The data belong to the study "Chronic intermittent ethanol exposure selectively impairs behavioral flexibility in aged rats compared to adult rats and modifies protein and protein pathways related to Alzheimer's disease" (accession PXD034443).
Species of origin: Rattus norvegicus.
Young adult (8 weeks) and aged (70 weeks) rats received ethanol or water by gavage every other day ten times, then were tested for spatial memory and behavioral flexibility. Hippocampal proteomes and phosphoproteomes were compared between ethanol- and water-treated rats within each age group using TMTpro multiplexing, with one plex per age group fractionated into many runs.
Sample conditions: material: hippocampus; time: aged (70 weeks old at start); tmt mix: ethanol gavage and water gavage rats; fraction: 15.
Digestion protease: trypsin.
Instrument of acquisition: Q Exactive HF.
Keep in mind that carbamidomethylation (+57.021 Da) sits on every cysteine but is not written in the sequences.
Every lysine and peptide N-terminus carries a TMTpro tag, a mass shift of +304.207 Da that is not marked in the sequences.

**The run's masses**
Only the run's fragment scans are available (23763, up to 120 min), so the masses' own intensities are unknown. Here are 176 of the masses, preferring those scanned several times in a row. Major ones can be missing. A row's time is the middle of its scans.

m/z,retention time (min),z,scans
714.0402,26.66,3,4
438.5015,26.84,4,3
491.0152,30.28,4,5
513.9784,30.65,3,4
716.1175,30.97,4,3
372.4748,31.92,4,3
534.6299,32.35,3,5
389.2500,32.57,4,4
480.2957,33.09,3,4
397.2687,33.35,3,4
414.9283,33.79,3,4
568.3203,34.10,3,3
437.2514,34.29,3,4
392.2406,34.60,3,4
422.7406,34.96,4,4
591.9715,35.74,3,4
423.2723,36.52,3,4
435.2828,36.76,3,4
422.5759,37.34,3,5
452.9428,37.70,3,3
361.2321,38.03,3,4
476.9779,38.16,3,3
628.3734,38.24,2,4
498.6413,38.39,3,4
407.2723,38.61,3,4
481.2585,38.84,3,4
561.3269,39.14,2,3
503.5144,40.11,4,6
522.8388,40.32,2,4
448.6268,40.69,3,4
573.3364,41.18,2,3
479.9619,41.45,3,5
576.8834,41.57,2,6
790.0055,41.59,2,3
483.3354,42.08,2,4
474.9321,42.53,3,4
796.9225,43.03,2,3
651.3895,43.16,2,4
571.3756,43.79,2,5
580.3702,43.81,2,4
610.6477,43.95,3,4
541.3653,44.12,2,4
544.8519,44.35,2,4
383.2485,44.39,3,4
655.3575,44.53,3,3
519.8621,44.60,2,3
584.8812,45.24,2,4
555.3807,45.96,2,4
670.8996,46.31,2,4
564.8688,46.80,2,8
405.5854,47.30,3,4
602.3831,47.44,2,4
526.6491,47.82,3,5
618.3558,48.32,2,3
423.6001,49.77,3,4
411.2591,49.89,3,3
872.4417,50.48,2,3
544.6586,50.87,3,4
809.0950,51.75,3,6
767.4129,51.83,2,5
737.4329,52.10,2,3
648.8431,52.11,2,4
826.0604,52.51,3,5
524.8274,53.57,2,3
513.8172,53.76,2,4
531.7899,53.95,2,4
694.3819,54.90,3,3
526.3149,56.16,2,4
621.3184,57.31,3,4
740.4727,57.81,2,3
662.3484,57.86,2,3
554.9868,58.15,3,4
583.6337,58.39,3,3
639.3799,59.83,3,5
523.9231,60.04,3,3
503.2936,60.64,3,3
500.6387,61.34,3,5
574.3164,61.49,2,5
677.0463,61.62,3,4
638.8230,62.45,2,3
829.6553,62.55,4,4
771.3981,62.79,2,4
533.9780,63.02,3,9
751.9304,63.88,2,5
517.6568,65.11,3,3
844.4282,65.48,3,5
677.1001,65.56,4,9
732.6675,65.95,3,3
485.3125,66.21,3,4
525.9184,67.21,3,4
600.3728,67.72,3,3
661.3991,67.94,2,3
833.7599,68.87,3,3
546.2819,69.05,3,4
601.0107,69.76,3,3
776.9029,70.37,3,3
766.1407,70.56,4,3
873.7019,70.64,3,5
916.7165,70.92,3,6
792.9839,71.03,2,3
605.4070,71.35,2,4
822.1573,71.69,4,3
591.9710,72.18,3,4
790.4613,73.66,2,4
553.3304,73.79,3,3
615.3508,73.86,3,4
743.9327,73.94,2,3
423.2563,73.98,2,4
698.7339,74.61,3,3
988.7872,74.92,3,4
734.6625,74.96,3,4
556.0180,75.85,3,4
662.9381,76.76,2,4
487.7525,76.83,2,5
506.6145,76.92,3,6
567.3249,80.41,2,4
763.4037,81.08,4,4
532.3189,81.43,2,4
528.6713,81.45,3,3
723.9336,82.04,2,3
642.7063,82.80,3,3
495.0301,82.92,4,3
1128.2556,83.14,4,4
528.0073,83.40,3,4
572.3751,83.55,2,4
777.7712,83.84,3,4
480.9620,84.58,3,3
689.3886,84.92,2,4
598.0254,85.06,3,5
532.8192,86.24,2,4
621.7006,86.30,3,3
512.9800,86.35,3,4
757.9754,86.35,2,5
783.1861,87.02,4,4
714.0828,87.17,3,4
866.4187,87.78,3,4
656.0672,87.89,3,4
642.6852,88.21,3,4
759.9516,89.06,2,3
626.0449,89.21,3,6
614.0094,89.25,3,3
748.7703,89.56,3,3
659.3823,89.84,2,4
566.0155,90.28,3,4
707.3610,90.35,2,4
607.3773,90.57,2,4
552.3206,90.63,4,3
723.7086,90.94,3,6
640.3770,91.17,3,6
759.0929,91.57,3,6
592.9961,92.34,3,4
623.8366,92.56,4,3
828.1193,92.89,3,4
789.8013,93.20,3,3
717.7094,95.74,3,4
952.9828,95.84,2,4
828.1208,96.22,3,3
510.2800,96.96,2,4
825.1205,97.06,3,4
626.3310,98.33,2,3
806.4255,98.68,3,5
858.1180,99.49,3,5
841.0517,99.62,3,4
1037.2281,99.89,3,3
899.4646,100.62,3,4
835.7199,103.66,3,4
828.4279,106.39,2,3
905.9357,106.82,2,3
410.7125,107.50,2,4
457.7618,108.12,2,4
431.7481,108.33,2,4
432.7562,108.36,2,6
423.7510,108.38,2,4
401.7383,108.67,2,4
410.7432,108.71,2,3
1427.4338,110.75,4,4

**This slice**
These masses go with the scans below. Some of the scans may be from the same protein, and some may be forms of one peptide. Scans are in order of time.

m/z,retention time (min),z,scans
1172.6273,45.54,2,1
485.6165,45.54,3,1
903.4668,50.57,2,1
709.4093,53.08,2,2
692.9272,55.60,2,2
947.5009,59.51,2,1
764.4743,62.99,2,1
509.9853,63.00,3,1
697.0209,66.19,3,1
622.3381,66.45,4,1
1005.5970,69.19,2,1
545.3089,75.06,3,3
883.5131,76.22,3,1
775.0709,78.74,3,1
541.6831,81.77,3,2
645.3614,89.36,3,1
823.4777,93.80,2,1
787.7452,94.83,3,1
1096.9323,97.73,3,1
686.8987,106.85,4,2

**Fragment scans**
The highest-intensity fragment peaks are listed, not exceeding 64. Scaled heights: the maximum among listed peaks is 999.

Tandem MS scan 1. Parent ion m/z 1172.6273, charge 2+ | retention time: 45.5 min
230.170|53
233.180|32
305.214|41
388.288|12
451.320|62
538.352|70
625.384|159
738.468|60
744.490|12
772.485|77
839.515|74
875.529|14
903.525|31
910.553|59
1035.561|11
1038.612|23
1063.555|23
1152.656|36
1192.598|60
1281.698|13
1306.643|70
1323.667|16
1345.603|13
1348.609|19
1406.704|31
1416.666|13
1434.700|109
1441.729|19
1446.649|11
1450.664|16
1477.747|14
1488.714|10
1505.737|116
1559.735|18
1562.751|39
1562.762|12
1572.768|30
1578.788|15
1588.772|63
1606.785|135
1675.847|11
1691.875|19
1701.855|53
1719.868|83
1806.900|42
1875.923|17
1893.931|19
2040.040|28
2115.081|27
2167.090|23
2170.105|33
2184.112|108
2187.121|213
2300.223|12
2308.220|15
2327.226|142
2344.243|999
Peak identities: -
Rank 1: no reliable match

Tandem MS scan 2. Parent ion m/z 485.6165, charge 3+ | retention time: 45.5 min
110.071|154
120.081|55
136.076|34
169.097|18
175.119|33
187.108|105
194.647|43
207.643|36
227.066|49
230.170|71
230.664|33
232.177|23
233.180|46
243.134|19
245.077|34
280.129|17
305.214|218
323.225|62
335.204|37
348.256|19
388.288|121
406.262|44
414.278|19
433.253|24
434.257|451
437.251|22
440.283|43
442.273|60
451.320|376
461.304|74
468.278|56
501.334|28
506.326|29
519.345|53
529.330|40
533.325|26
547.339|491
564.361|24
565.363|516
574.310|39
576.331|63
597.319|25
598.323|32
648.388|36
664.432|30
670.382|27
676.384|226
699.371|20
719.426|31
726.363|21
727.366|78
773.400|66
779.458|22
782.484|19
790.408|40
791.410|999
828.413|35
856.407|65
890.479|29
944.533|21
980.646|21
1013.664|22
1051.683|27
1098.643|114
Peak identities:
227.066 → int ED-H2O
243.134 → int LE
245.077 → int ED
305.214 → whole tag
406.262 → a1
434.257 → b1
451.320 → y1
519.345 → a2
529.330 → b2-H2O
547.339 → b2
565.363 → y2
648.388 → a3
664.432 → y3
676.384 → b3
773.400 → b4-H2O
779.458 → y4
791.410 → b4
890.479 → b5
Rank 1: ELEDVNK
Match probability: 99%

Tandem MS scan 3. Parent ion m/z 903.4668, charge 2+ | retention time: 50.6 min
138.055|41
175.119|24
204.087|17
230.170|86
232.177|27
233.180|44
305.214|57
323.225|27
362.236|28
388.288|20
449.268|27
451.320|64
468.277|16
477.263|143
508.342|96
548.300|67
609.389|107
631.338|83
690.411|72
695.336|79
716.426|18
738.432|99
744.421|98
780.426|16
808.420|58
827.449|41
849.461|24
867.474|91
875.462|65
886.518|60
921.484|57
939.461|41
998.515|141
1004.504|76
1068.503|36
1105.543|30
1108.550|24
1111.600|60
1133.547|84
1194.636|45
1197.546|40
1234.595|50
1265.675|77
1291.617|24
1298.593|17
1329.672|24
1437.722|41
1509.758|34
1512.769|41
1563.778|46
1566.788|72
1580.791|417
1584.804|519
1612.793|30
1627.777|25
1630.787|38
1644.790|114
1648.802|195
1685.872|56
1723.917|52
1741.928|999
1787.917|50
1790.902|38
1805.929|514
Peak identities:
305.214 → whole tag
362.236 → b1
449.268 → a2
451.320 → y1
477.263 → b2
508.342 → y2
548.300 → b3
609.389 → y3
631.338 → b4-CH4SO
695.336 → b4
738.432 → y4
744.421 → b5-CH4SO
780.426 → a5
808.420 → b5
849.461 → y5-H2O
867.474 → y5
875.462 → b6-CH4SO
939.461 → b6
998.515 → y6
1004.504 → b7-CH4SO
1068.503 → b7
1111.600 → y7
1133.547 → b8-CH4SO
1194.636 → y8-CH4SO
1197.546 → b8
1234.595 → b9-CH4SO
1265.675 → y9-CH4SO
1291.617 → b10-CH4SO
1298.593 → b9
1329.672 → y9
1805.929 → precursor
Rank 1: GDAM[Oxidation]IMEETGK
Match probability: 99%

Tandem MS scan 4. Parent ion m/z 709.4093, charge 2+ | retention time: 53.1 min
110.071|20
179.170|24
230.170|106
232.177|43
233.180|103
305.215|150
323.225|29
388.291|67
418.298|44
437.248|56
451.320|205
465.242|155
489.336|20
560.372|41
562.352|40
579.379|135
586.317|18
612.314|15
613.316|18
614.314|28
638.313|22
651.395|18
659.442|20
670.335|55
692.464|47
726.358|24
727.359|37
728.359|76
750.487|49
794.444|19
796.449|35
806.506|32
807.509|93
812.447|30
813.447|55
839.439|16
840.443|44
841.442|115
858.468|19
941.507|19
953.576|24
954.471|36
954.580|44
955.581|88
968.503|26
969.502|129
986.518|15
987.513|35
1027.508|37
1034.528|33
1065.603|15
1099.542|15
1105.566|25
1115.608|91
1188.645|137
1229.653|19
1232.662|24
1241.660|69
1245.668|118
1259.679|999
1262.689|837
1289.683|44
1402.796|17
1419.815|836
Peak identities:
305.215 → whole tag
437.248 → a1
451.320 → y1
465.242 → b1
562.352 → y2-NH3
579.379 → y2
612.314 → b2
692.464 → y3
726.358 → b4
806.506 → y5
839.439 → b5
953.576 → y6
Rank 1: CFGGLQK
Match probability: 90%

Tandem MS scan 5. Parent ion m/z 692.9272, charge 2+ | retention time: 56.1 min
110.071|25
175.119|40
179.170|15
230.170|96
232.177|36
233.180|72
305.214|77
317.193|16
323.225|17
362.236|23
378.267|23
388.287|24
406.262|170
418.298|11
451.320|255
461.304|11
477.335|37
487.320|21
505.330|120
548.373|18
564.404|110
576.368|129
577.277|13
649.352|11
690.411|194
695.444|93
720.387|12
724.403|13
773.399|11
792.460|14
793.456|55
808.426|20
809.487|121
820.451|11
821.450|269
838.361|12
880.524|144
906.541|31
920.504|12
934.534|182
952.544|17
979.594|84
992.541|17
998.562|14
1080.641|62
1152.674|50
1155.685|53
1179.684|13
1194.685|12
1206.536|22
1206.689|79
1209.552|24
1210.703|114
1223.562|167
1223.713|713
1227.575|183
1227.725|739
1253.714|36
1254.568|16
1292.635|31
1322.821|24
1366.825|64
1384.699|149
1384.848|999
Peak identities:
305.214 → whole tag
378.267 → a1
406.262 → b1
451.320 → y1
477.335 → a2
487.320 → b2-H2O
505.330 → b2
548.373 → a3
564.404 → y2
576.368 → b3
690.411 → b4
695.444 → y3
792.460 → y4-NH3
793.456 → a5
809.487 → y4
821.450 → b5
880.524 → y5
906.541 → a6
934.534 → b6
979.594 → y6
1384.848 → precursor
Rank 1: TVANMIK
Match probability: 99%

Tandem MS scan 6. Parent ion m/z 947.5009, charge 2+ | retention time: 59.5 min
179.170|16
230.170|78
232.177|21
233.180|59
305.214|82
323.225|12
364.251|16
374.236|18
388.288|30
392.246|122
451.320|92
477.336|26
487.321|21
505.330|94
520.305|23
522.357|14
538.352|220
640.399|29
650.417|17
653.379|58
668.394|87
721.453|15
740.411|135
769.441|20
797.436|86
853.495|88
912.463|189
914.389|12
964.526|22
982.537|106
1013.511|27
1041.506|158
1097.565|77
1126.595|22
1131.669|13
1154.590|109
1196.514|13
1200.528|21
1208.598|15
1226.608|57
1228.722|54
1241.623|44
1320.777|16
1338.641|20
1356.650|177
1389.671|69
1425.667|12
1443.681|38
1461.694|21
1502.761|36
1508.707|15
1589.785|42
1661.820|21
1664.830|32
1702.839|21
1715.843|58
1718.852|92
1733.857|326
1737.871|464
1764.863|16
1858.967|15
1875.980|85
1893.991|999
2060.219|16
Peak identities:
305.214 → whole tag
364.251 → a1
392.246 → b1
451.320 → y1
477.336 → a2
487.321 → b2-H2O
505.330 → b2
538.352 → y2
640.399 → a3
653.379 → y3
668.394 → b3
740.411 → y4
769.441 → a4
797.436 → b4
853.495 → y5
912.463 → b5
964.526 → y6-H2O
982.537 → y6
1013.511 → a6
1041.506 → b6
1097.565 → y7
1126.595 → a7
1154.590 → b7
1208.598 → y8-H2O
1226.608 → y8
1241.623 → b8
1338.641 → b9-H2O
1356.650 → b9
1389.671 → y9
1425.667 → b10-H2O
1443.681 → b10
1502.761 → y10
1893.991 → precursor
Rank 1: SLYEDELSDSK
Match probability: 99%

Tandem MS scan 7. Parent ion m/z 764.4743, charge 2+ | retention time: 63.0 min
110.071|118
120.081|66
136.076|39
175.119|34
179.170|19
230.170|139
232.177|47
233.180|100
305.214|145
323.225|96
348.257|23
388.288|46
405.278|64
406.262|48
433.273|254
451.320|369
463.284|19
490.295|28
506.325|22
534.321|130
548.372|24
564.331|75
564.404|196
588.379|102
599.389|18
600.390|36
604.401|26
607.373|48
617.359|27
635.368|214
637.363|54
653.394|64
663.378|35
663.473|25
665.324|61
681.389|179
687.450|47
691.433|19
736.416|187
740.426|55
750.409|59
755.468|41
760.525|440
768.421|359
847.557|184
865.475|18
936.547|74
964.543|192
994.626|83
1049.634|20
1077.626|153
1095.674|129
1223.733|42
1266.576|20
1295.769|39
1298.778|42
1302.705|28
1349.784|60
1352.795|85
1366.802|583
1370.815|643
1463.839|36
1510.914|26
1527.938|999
Peak identities:
120.081 → immonium F
305.214 → whole tag
405.278 → a1
433.273 → b1
451.320 → y1
506.325 → a2
534.321 → b2
564.404 → y2
653.394 → a3
663.378 → b3-H2O
663.473 → y3
681.389 → b3
740.426 → a4
750.409 → b4-H2O
755.468 → precursor-H2O++
760.525 → y4
768.421 → b4
847.557 → y5
865.475 → b5
936.547 → a6
964.543 → b6
994.626 → y6
1049.634 → a7
1077.626 → b7
1095.674 → y7
1527.938 → precursor
Rank 1: QTFSPVLK
Match probability: 99%

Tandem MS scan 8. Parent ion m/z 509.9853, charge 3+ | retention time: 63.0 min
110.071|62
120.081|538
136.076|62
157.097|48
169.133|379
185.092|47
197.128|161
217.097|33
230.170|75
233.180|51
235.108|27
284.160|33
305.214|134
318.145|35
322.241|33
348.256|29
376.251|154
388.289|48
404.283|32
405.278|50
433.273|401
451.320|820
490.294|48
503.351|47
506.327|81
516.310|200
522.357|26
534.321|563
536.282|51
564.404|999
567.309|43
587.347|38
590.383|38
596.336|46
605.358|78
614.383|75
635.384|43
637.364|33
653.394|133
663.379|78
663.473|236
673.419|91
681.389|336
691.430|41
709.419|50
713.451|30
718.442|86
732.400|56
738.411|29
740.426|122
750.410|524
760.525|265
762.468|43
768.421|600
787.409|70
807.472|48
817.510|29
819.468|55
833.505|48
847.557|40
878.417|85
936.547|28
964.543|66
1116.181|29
The same neutral mass as scan 7, in a different charge state and at about the same time. The peaks in common include scan 7's b3, b4, b6, y1, y2, y3, y4 and y5.
Peak identities:
120.081 → immonium F
157.097 → int SP-CO
169.133 → int PV-CO
185.092 → int SP
197.128 → int PV
217.097 → int FS-H2O
235.108 → int FS
284.160 → int SPV
305.214 → whole tag
405.278 → a1
433.273 → b1
451.320 → y1
506.327 → a2
516.310 → b2-H2O
534.321 → b2
564.404 → y2
653.394 → a3
663.379 → b3-H2O
663.473 → y3
681.389 → b3
740.426 → a4
750.410 → b4-H2O
760.525 → y4
768.421 → b4
847.557 → y5
936.547 → a6
964.543 → b6
Rank 1: QTFSPVLK
Match probability: 99%

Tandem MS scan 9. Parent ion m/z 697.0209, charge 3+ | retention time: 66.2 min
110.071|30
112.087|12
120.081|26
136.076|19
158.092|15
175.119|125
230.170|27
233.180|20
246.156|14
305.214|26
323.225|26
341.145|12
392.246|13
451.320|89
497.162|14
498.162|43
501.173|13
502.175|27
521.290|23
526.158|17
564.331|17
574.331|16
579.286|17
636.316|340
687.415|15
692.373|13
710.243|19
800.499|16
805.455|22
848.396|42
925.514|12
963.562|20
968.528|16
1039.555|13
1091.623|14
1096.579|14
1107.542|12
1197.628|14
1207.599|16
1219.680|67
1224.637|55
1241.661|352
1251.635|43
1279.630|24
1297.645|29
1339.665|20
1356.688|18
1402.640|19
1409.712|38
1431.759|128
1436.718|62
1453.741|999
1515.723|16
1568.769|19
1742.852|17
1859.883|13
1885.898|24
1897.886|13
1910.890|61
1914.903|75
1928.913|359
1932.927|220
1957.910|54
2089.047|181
Peak identities:
112.087 → immonium R-NH3
136.076 → immonium Y
158.092 → y1-NH3
175.119 → y1
246.156 → y2
305.214 → whole tag
392.246 → b1
521.290 → b2
574.331 → y5
636.316 → b3
687.415 → y6
800.499 → y7
963.562 → y8
1091.623 → y9
1219.680 → y10
1339.665 → y11-NH3
1356.688 → y11
1402.640 → b9
1436.718 → y12-NH3
1453.741 → y12
1515.723 → b10
1568.769 → y13
1742.852 → b12
2089.047 → precursor
Rank 1: SEDPDQQYLILNTAR and a sodium ion in place of a proton (+21.982 Da), position not fixed by the fragments
Match probability: 90%

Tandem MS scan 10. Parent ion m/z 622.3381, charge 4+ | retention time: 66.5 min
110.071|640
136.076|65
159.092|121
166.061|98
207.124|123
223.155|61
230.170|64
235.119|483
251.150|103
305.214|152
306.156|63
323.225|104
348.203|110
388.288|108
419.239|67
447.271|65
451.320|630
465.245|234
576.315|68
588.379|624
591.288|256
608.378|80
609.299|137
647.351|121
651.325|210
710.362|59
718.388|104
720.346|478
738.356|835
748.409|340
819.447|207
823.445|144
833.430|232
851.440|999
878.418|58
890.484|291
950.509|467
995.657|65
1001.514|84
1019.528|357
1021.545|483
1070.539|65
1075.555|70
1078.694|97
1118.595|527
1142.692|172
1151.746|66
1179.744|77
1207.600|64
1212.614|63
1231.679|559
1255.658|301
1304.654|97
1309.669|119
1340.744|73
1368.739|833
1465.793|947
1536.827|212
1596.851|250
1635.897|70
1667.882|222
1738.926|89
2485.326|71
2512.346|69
Peak identities:
110.071 → immonium H
159.092 → immonium W
207.124 → int PH-CO
223.155 → int HL-CO
235.119 → int PH
251.150 → int HL
305.214 → whole tag
306.156 → int APH
348.203 → int PHL
419.239 → int APHL
447.271 → int PHLV
451.320 → y1
465.245 → b1
576.315 → int PHLVE
588.379 → y2
647.351 → int PHLVEA
651.325 → b2
710.362 → a3
720.346 → b3-H2O
738.356 → b3
748.409 → y3
819.447 → y4
823.445 → a4
833.430 → b4-H2O
851.440 → b4
890.484 → y5
950.509 → b5
1001.514 → y6-H2O
1019.528 → y6
1021.545 → b6
1118.595 → b7
1231.679 → y8
1255.658 → b8
1340.744 → a9
1368.739 → b9
1465.793 → y10
1536.827 → y11
1596.851 → b11
1635.897 → y12
1667.882 → b12
1738.926 → b13
Rank 1: CWSLVAPHLVEAACHK
Match probability: 99%

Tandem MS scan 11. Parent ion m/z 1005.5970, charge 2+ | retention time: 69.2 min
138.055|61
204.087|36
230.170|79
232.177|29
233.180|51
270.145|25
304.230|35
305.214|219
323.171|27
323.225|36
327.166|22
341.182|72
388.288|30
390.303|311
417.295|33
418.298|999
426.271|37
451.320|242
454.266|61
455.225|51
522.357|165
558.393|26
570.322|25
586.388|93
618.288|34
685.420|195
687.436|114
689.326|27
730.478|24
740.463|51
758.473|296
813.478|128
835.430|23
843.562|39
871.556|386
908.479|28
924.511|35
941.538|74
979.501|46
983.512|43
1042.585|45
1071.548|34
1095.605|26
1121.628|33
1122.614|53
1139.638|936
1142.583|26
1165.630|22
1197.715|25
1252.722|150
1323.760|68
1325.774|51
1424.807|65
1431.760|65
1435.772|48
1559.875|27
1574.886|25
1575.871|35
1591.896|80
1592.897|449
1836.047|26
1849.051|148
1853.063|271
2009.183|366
Peak identities:
270.145 → int PAT
305.214 → whole tag
327.166 → int PTQ
341.182 → int PATA
390.303 → a1
418.298 → b1
451.320 → y1
454.266 → int PATAL
455.225 → int PTQQ
522.357 → y2
558.393 → a3
570.322 → y7++
586.388 → b3
618.288 → int PTQQY
685.420 → y3
687.436 → b4
689.326 → int PTQQYA
730.478 → a5
740.463 → b5-H2O
758.473 → b5
813.478 → y4
843.562 → a6
871.556 → b6
924.511 → y5-NH3
941.538 → y5
1042.585 → y6
1121.628 → y7-H2O
1122.614 → y7-NH3
1139.638 → y7
1197.715 → b9
1252.722 → y8
1323.760 → y9
1325.774 → b10
1424.807 → y10
1559.875 → b12
1574.886 → y12-H2O
1575.871 → y12-NH3
1592.897 → y12
Rank 1: LPATALPTQQYAK
Match probability: 99%

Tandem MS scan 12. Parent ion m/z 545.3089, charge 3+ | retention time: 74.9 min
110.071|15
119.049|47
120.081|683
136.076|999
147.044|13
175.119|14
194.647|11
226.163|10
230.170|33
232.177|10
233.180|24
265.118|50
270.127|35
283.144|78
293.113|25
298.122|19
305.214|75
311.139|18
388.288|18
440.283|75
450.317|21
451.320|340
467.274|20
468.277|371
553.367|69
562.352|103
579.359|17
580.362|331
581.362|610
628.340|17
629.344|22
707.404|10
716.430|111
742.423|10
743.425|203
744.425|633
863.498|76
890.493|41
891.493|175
Peak identities:
120.081 → immonium F
136.076 → immonium Y
226.163 → y1++
265.118 → int YE-CO
283.144 → int YF-CO
293.113 → int YE
305.214 → whole tag
311.139 → int YF
440.283 → a1
451.320 → y1
468.277 → b1
553.367 → a2
562.352 → y2-H2O
580.362 → y2
581.362 → b2
716.430 → a3
743.425 → y3
744.425 → b3
863.498 → a4
890.493 → y4
891.493 → b4
Rank 1: YIYFYEK
Match probability: 99%

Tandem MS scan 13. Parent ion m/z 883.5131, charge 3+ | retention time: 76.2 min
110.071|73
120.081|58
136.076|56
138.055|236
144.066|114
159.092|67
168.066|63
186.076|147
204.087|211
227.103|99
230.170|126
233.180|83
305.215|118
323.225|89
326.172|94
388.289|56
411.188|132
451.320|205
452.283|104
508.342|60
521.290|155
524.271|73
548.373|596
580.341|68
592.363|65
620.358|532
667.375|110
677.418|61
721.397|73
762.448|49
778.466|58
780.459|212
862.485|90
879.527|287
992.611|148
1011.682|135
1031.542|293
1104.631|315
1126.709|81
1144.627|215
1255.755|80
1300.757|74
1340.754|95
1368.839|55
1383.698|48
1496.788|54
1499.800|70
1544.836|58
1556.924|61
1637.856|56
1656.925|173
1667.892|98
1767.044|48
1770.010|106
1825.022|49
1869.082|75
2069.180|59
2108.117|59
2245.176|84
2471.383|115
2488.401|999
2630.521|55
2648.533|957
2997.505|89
Peak identities:
120.081 → immonium F
305.215 → whole tag
451.320 → y1
452.283 → b1
580.341 → b2
667.375 → b3
762.448 → b4-H2O
780.459 → b4
879.527 → b5
992.611 → b6
1011.682 → y3
1126.709 → y4
1255.755 → y5
1368.839 → y6
1637.856 → b12
1656.925 → y9
1770.010 → y10
1869.082 → y11
2069.180 → y13
2648.533 → precursor
Rank 1: FQSIVIGCALEDQKK
Match probability: 99%

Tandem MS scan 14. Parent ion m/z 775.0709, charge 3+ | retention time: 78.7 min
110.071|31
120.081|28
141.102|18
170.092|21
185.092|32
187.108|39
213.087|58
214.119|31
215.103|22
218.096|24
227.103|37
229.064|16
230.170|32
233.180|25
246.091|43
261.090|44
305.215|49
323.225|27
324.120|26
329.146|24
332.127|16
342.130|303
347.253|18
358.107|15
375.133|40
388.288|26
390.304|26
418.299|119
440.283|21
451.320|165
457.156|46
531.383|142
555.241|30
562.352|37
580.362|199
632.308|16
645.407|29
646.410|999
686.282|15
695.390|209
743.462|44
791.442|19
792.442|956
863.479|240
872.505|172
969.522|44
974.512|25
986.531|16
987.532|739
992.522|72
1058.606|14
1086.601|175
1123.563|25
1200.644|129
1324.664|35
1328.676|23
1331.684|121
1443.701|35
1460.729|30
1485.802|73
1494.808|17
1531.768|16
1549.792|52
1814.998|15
Peak identities:
185.092 → int DP-CO
187.108 → int DV-CO
213.087 → int DP
214.119 → int VN
215.103 → int DV
218.096 → int NM-CO
227.103 → int PE
246.091 → int NM
261.090 → int ME
305.215 → whole tag
324.120 → int DPE-H2O
329.146 → int DVN
332.127 → int MEA
342.130 → int DPE
375.133 → int NME
390.304 → a1
418.299 → b1
451.320 → y1
457.156 → int DPED
531.383 → b2
555.241 → int PEDVN
562.352 → y2-H2O
580.362 → y2
646.410 → b3
686.282 → int PEDVNM
695.390 → y3
743.462 → b4
792.442 → y4
863.479 → y5
872.505 → b5
969.522 → b6-H2O
974.512 → y6-H2O
987.532 → b6
992.522 → y6
1058.606 → a7
1086.601 → b7
1123.563 → y7
1200.644 → b8
1331.684 → b9
1443.701 → b10-NH3
1460.729 → b10
1531.768 → b11
Rank 1: LLDPEDVNMEAPDEK
Match probability: 99%

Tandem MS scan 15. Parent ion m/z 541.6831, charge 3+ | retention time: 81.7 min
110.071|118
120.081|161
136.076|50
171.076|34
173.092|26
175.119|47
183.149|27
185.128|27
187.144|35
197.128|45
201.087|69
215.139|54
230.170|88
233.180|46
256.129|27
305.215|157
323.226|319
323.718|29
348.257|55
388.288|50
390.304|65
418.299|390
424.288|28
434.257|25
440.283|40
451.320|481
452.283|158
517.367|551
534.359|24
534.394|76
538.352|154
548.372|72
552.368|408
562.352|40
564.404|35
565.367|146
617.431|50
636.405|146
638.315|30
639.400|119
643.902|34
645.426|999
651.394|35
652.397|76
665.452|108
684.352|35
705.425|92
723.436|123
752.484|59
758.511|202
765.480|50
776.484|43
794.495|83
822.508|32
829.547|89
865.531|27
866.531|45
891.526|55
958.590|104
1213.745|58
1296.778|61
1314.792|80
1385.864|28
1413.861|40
Peak identities:
173.092 → int AE-CO
185.128 → int IA
187.144 → int LT-CO
197.128 → int LT-H2O
201.087 → int AE
215.139 → int LT
305.215 → whole tag
390.304 → a1
418.299 → b1
451.320 → y1
517.367 → b2
534.359 → y2-H2O
552.368 → y2
617.431 → a3
645.426 → b3
665.452 → y3
758.511 → b4
776.484 → y4-H2O
794.495 → y4
829.547 → b5
865.531 → y5
958.590 → b6
Rank 1: LVQIAELTK
Match probability: 99%

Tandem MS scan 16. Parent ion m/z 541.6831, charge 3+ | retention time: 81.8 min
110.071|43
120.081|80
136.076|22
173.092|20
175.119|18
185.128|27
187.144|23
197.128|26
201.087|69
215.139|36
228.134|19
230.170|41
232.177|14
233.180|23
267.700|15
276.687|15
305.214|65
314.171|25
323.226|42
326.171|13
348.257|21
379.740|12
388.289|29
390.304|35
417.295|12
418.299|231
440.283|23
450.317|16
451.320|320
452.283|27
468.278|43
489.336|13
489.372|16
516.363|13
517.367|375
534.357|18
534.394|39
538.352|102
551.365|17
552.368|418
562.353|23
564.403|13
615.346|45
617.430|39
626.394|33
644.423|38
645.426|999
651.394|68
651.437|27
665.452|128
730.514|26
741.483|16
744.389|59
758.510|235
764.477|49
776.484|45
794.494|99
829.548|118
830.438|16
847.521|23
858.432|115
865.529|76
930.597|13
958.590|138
The same precursor as scan 15 and at about the same time. Recurring here: scan 15's b4, b5, b6, y1, y2, y3, y4 and y5.
Peak identities:
173.092 → int AE-CO
185.128 → int IA
187.144 → int LT-CO
197.128 → int LT-H2O
201.087 → int AE
215.139 → int LT
228.134 → int VQ
276.687 → y2++
305.214 → whole tag
314.171 → int IAE
390.304 → a1
418.299 → b1
451.320 → y1
489.372 → a2
517.367 → b2
534.357 → y2-H2O
552.368 → y2
617.430 → a3
645.426 → b3
665.452 → y3
730.514 → a4
741.483 → b4-NH3
758.510 → b4
776.484 → y4-H2O
794.494 → y4
829.548 → b5
847.521 → y5-H2O
865.529 → y5
930.597 → a6
958.590 → b6
Rank 1: LVQIAELTK
Match probability: 99%

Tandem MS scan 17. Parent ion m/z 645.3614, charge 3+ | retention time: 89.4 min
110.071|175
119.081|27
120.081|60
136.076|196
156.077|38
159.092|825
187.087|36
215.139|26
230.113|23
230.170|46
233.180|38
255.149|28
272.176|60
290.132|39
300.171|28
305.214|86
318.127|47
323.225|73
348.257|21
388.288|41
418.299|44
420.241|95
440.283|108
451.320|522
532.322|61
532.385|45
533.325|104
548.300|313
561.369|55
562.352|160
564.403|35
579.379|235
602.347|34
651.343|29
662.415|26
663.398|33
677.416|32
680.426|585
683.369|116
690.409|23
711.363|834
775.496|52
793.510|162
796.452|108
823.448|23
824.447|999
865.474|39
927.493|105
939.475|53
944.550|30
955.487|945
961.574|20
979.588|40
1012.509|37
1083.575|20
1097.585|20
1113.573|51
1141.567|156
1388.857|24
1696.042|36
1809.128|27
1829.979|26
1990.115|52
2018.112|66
Peak identities:
136.076 → immonium Y
159.092 → immonium W
215.139 → int LT
230.113 → int TQ
272.176 → int WL-CO
290.132 → int MW-CO
300.171 → int WL
305.214 → whole tag
318.127 → int MW
420.241 → b1
451.320 → y1
548.300 → b2
561.369 → y2-H2O
562.352 → y2-NH3
579.379 → y2
662.415 → y3-H2O
663.398 → y3-NH3
680.426 → y3
683.369 → a3
711.363 → b3
775.496 → y4-H2O
793.510 → y4
796.452 → a4
824.447 → b4
927.493 → a5
955.487 → b5
961.574 → y5-H2O
979.588 → y5
1113.573 → a6
1141.567 → b6
Rank 1: DQYLMWLTQK
Match probability: 99%

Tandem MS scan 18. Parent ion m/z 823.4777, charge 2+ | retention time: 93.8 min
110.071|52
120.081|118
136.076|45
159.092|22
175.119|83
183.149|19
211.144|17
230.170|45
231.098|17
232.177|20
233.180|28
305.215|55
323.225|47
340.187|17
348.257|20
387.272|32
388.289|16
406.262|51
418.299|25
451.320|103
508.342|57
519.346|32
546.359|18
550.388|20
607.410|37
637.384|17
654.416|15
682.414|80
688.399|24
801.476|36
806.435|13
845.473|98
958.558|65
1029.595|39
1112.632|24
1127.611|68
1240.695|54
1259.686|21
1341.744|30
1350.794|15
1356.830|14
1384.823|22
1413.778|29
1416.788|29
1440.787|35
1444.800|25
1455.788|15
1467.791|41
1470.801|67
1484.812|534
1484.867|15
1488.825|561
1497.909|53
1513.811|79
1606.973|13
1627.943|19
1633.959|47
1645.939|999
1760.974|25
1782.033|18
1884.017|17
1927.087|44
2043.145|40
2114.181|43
Peak identities:
136.076 → immonium Y
175.119 → y1
305.215 → whole tag
387.272 → y3
406.262 → b1
519.346 → b2
654.416 → a3
682.414 → b3
688.399 → y6
801.476 → y7
845.473 → b4
958.558 → b5
1029.595 → b6
1112.632 → b7-H2O
1127.611 → y9
1240.695 → y10
1259.686 → b8
1645.939 → precursor
Rank 1: TIYYLATELVR
Match probability: 99%

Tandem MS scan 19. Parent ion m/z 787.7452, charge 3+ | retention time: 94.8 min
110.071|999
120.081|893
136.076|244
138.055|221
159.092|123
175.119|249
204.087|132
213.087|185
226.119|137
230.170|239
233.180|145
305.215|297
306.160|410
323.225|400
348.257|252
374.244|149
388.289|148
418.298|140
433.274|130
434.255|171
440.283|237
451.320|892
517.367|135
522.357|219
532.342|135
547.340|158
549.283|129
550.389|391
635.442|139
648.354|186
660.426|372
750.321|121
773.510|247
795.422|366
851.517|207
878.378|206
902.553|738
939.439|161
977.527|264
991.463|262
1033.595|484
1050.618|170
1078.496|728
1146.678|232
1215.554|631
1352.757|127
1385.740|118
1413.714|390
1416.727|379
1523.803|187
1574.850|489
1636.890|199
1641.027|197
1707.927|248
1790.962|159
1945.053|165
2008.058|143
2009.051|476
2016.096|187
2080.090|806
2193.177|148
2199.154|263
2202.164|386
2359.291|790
Peak identities:
110.071 → immonium H
175.119 → y1
305.215 → whole tag
306.160 → y2
434.255 → b1
547.340 → b2
660.426 → b3
750.321 → y6
773.510 → b4
878.378 → y7
902.553 → b5
991.463 → y8
1033.595 → b6
1078.496 → y9
1146.678 → b7
1215.554 → y10
1352.757 → b9-H2O
Rank 1: EILLEMIHSIQNSQDMR
Match probability: 99%

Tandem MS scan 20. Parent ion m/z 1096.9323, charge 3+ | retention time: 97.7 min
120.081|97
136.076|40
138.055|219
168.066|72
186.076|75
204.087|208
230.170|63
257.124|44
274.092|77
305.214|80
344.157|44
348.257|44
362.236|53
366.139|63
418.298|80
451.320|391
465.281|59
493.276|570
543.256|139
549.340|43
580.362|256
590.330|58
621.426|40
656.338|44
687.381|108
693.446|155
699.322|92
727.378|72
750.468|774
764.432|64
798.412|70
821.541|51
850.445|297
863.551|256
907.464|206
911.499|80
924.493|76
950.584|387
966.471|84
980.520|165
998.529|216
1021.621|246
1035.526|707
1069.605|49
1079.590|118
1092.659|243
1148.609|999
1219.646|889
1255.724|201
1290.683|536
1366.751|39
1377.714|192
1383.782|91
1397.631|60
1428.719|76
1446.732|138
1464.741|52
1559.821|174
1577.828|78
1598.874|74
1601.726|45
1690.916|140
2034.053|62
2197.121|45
Peak identities:
136.076 → immonium Y
257.124 → int QQ
305.214 → whole tag
344.157 → int SQQ
362.236 → b1
451.320 → y1
465.281 → a2
493.276 → b2
543.256 → int PPYGQ
580.362 → y2
590.330 → b3
656.338 → int PPYGQL
687.381 → b4
693.446 → y3
750.468 → y4
850.445 → b5
863.551 → y5
907.464 → b6
950.584 → y6
1021.621 → y7
1035.526 → b7
1092.659 → y8
1148.609 → b8
1219.646 → b9
1255.724 → y9
1290.683 → b10
1366.751 → y10-NH3
1377.714 → b11
1383.782 → y10
1446.732 → b12-H2O
1464.741 → b12
1559.821 → b13-H2O
1577.828 → b13
1598.874 → y12
1690.916 → b14
2034.053 → b17
2197.121 → b18
Rank 1: GMPPYGQLAASSLLSQQYAASLGLEK
Match probability: 99%

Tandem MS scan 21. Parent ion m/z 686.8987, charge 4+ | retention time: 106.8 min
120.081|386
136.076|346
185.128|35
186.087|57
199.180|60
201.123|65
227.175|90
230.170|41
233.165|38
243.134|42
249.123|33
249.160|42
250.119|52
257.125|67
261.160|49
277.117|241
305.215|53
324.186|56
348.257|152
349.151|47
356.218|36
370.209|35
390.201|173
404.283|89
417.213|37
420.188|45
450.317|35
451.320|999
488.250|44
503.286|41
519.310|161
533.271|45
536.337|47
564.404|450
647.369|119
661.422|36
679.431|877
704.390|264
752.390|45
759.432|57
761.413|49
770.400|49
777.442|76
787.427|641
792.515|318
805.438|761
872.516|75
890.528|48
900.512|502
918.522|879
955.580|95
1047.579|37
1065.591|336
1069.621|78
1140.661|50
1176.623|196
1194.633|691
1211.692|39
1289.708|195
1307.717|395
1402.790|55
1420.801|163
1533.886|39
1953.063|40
Peak identities:
120.081 → immonium F
136.076 → immonium Y
185.128 → int LA
186.087 → int QG
199.180 → int LI-CO
227.175 → int LI
233.165 → int LF-CO
243.134 → int EL
249.123 → int FE-CO
257.125 → int AAN
261.160 → int LF
277.117 → int FE
305.215 → whole tag
349.151 → int ANY
356.218 → int ELI
370.209 → int LAAN
390.201 → int LFE
404.283 → b1
420.188 → int AANY
451.320 → y1
503.286 → int LFEL
519.310 → b2
564.404 → y2
647.369 → b3
661.422 → y3-H2O
679.431 → y3
704.390 → b4
777.442 → a5
787.427 → b5-H2O
792.515 → y4
805.438 → b5
890.528 → a6
900.512 → b6-H2O
918.522 → b6
955.580 → y5
1047.579 → b7-H2O
1065.591 → b7
1069.621 → y6
1140.661 → y7
1176.623 → b8-H2O
1194.633 → b8
1211.692 → y8
1289.708 → b9-H2O
1307.717 → b9
1402.790 → b10-H2O
1420.801 → b10
1533.886 → b11
1953.063 → b15
Rank 1: VDQGTLFELILAANYLDIK
Match probability: 99%

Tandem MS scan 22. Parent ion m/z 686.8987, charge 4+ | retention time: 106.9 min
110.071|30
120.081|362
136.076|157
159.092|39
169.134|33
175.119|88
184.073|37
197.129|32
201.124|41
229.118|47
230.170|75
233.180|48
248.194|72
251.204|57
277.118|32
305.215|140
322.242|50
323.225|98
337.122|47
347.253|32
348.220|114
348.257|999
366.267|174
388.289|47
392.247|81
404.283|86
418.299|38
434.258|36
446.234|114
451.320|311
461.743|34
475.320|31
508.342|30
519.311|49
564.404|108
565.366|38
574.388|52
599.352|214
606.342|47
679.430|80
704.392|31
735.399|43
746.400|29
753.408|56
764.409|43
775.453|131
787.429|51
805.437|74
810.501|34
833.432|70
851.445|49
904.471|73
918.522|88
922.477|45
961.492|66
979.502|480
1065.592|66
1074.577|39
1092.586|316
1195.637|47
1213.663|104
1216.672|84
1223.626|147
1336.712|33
Same precursor as scan 21 and at about the same time. Shared peaks include that scan's b2, b4, b5, b6, b7, y1, y2 and y3.
Peak identities:
120.081 → immonium F
136.076 → immonium Y
305.215 → whole tag
404.283 → b1
451.320 → y1
519.311 → b2
564.404 → y2
679.430 → y3
704.392 → b4
787.429 → b5-H2O
805.437 → b5
918.522 → b6
1065.592 → b7
Rank 1: VDQGTLFELILAANYLDIK
Match probability: 99%

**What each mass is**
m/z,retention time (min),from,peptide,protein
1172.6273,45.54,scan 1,not assigned,-
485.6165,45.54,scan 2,ELEDVNK,Pde4d
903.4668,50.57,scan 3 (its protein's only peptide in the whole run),GDAM[Oxidation]IMEETGK,Pa2g4 (rests on one peptide)
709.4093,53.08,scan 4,CFGGLQK,Esd
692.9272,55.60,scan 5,TVANMIK,Skp1
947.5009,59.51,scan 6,SLYEDELSDSK,Vps35
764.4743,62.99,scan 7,QTFSPVLK,Arhgef11
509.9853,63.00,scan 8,QTFSPVLK,Arhgef11
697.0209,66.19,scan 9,SEDPDQQYLILNTAR with a sodium ion in place of a proton (+21.982 Da); the site is not settled,Vps35
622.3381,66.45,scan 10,CWSLVAPHLVEAACHK,Arfgef3
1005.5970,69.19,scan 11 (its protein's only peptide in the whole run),LPATALPTQQYAK,"AKT1 substrate 1 (Proline-rich) (Predicted), isoform CRA_e (A6JAT0) (rests on one peptide)"
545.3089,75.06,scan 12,YIYFYEK,Vps35
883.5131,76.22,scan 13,FQSIVIGCALEDQKK,Bag2
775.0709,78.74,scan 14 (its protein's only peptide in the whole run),LLDPEDVNMEAPDEK,Sptbn4 (rests on one peptide)
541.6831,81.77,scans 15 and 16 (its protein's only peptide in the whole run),LVQIAELTK,Gmfg (rests on one peptide)
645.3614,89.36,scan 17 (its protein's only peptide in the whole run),DQYLMWLTQK,Pik3r1 (rests on one peptide)
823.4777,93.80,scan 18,TIYYLATELVR,Arfgef3
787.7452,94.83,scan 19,EILLEMIHSIQNSQDMR,Bag2
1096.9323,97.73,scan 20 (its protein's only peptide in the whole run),GMPPYGQLAASSLLSQQYAASLGLEK,Lsm14b (rests on one peptide)
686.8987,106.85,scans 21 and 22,VDQGTLFELILAANYLDIK,Skp1

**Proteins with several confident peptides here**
- Scans 5, 21 and 22: 2 peptides of S-phase kinase-associated protein 1 (Skp1, Q6PEC4). These scans cover residues 95-113 and 122-128 of its 163 residues.
- Scans 6, 9 and 12: 3 peptides of Vacuolar protein sorting-associated protein 35 (Vps35, A0A8I6AI89). These scans cover residues 500-514, 612-622 and 727-733 of its 796 residues.
- Scans 10 and 18: 2 peptides of ARFGEF family member 3 (Arfgef3, D3ZF86). These scans cover residues 286-296 and 1166-1181 of its 2135 residues.
- Scans 13 and 19: 2 peptides of BAG cochaperone 2 (Bag2, A0ABK0LSR0). These scans cover residues 57-73 and 158-172 of its 213 residues.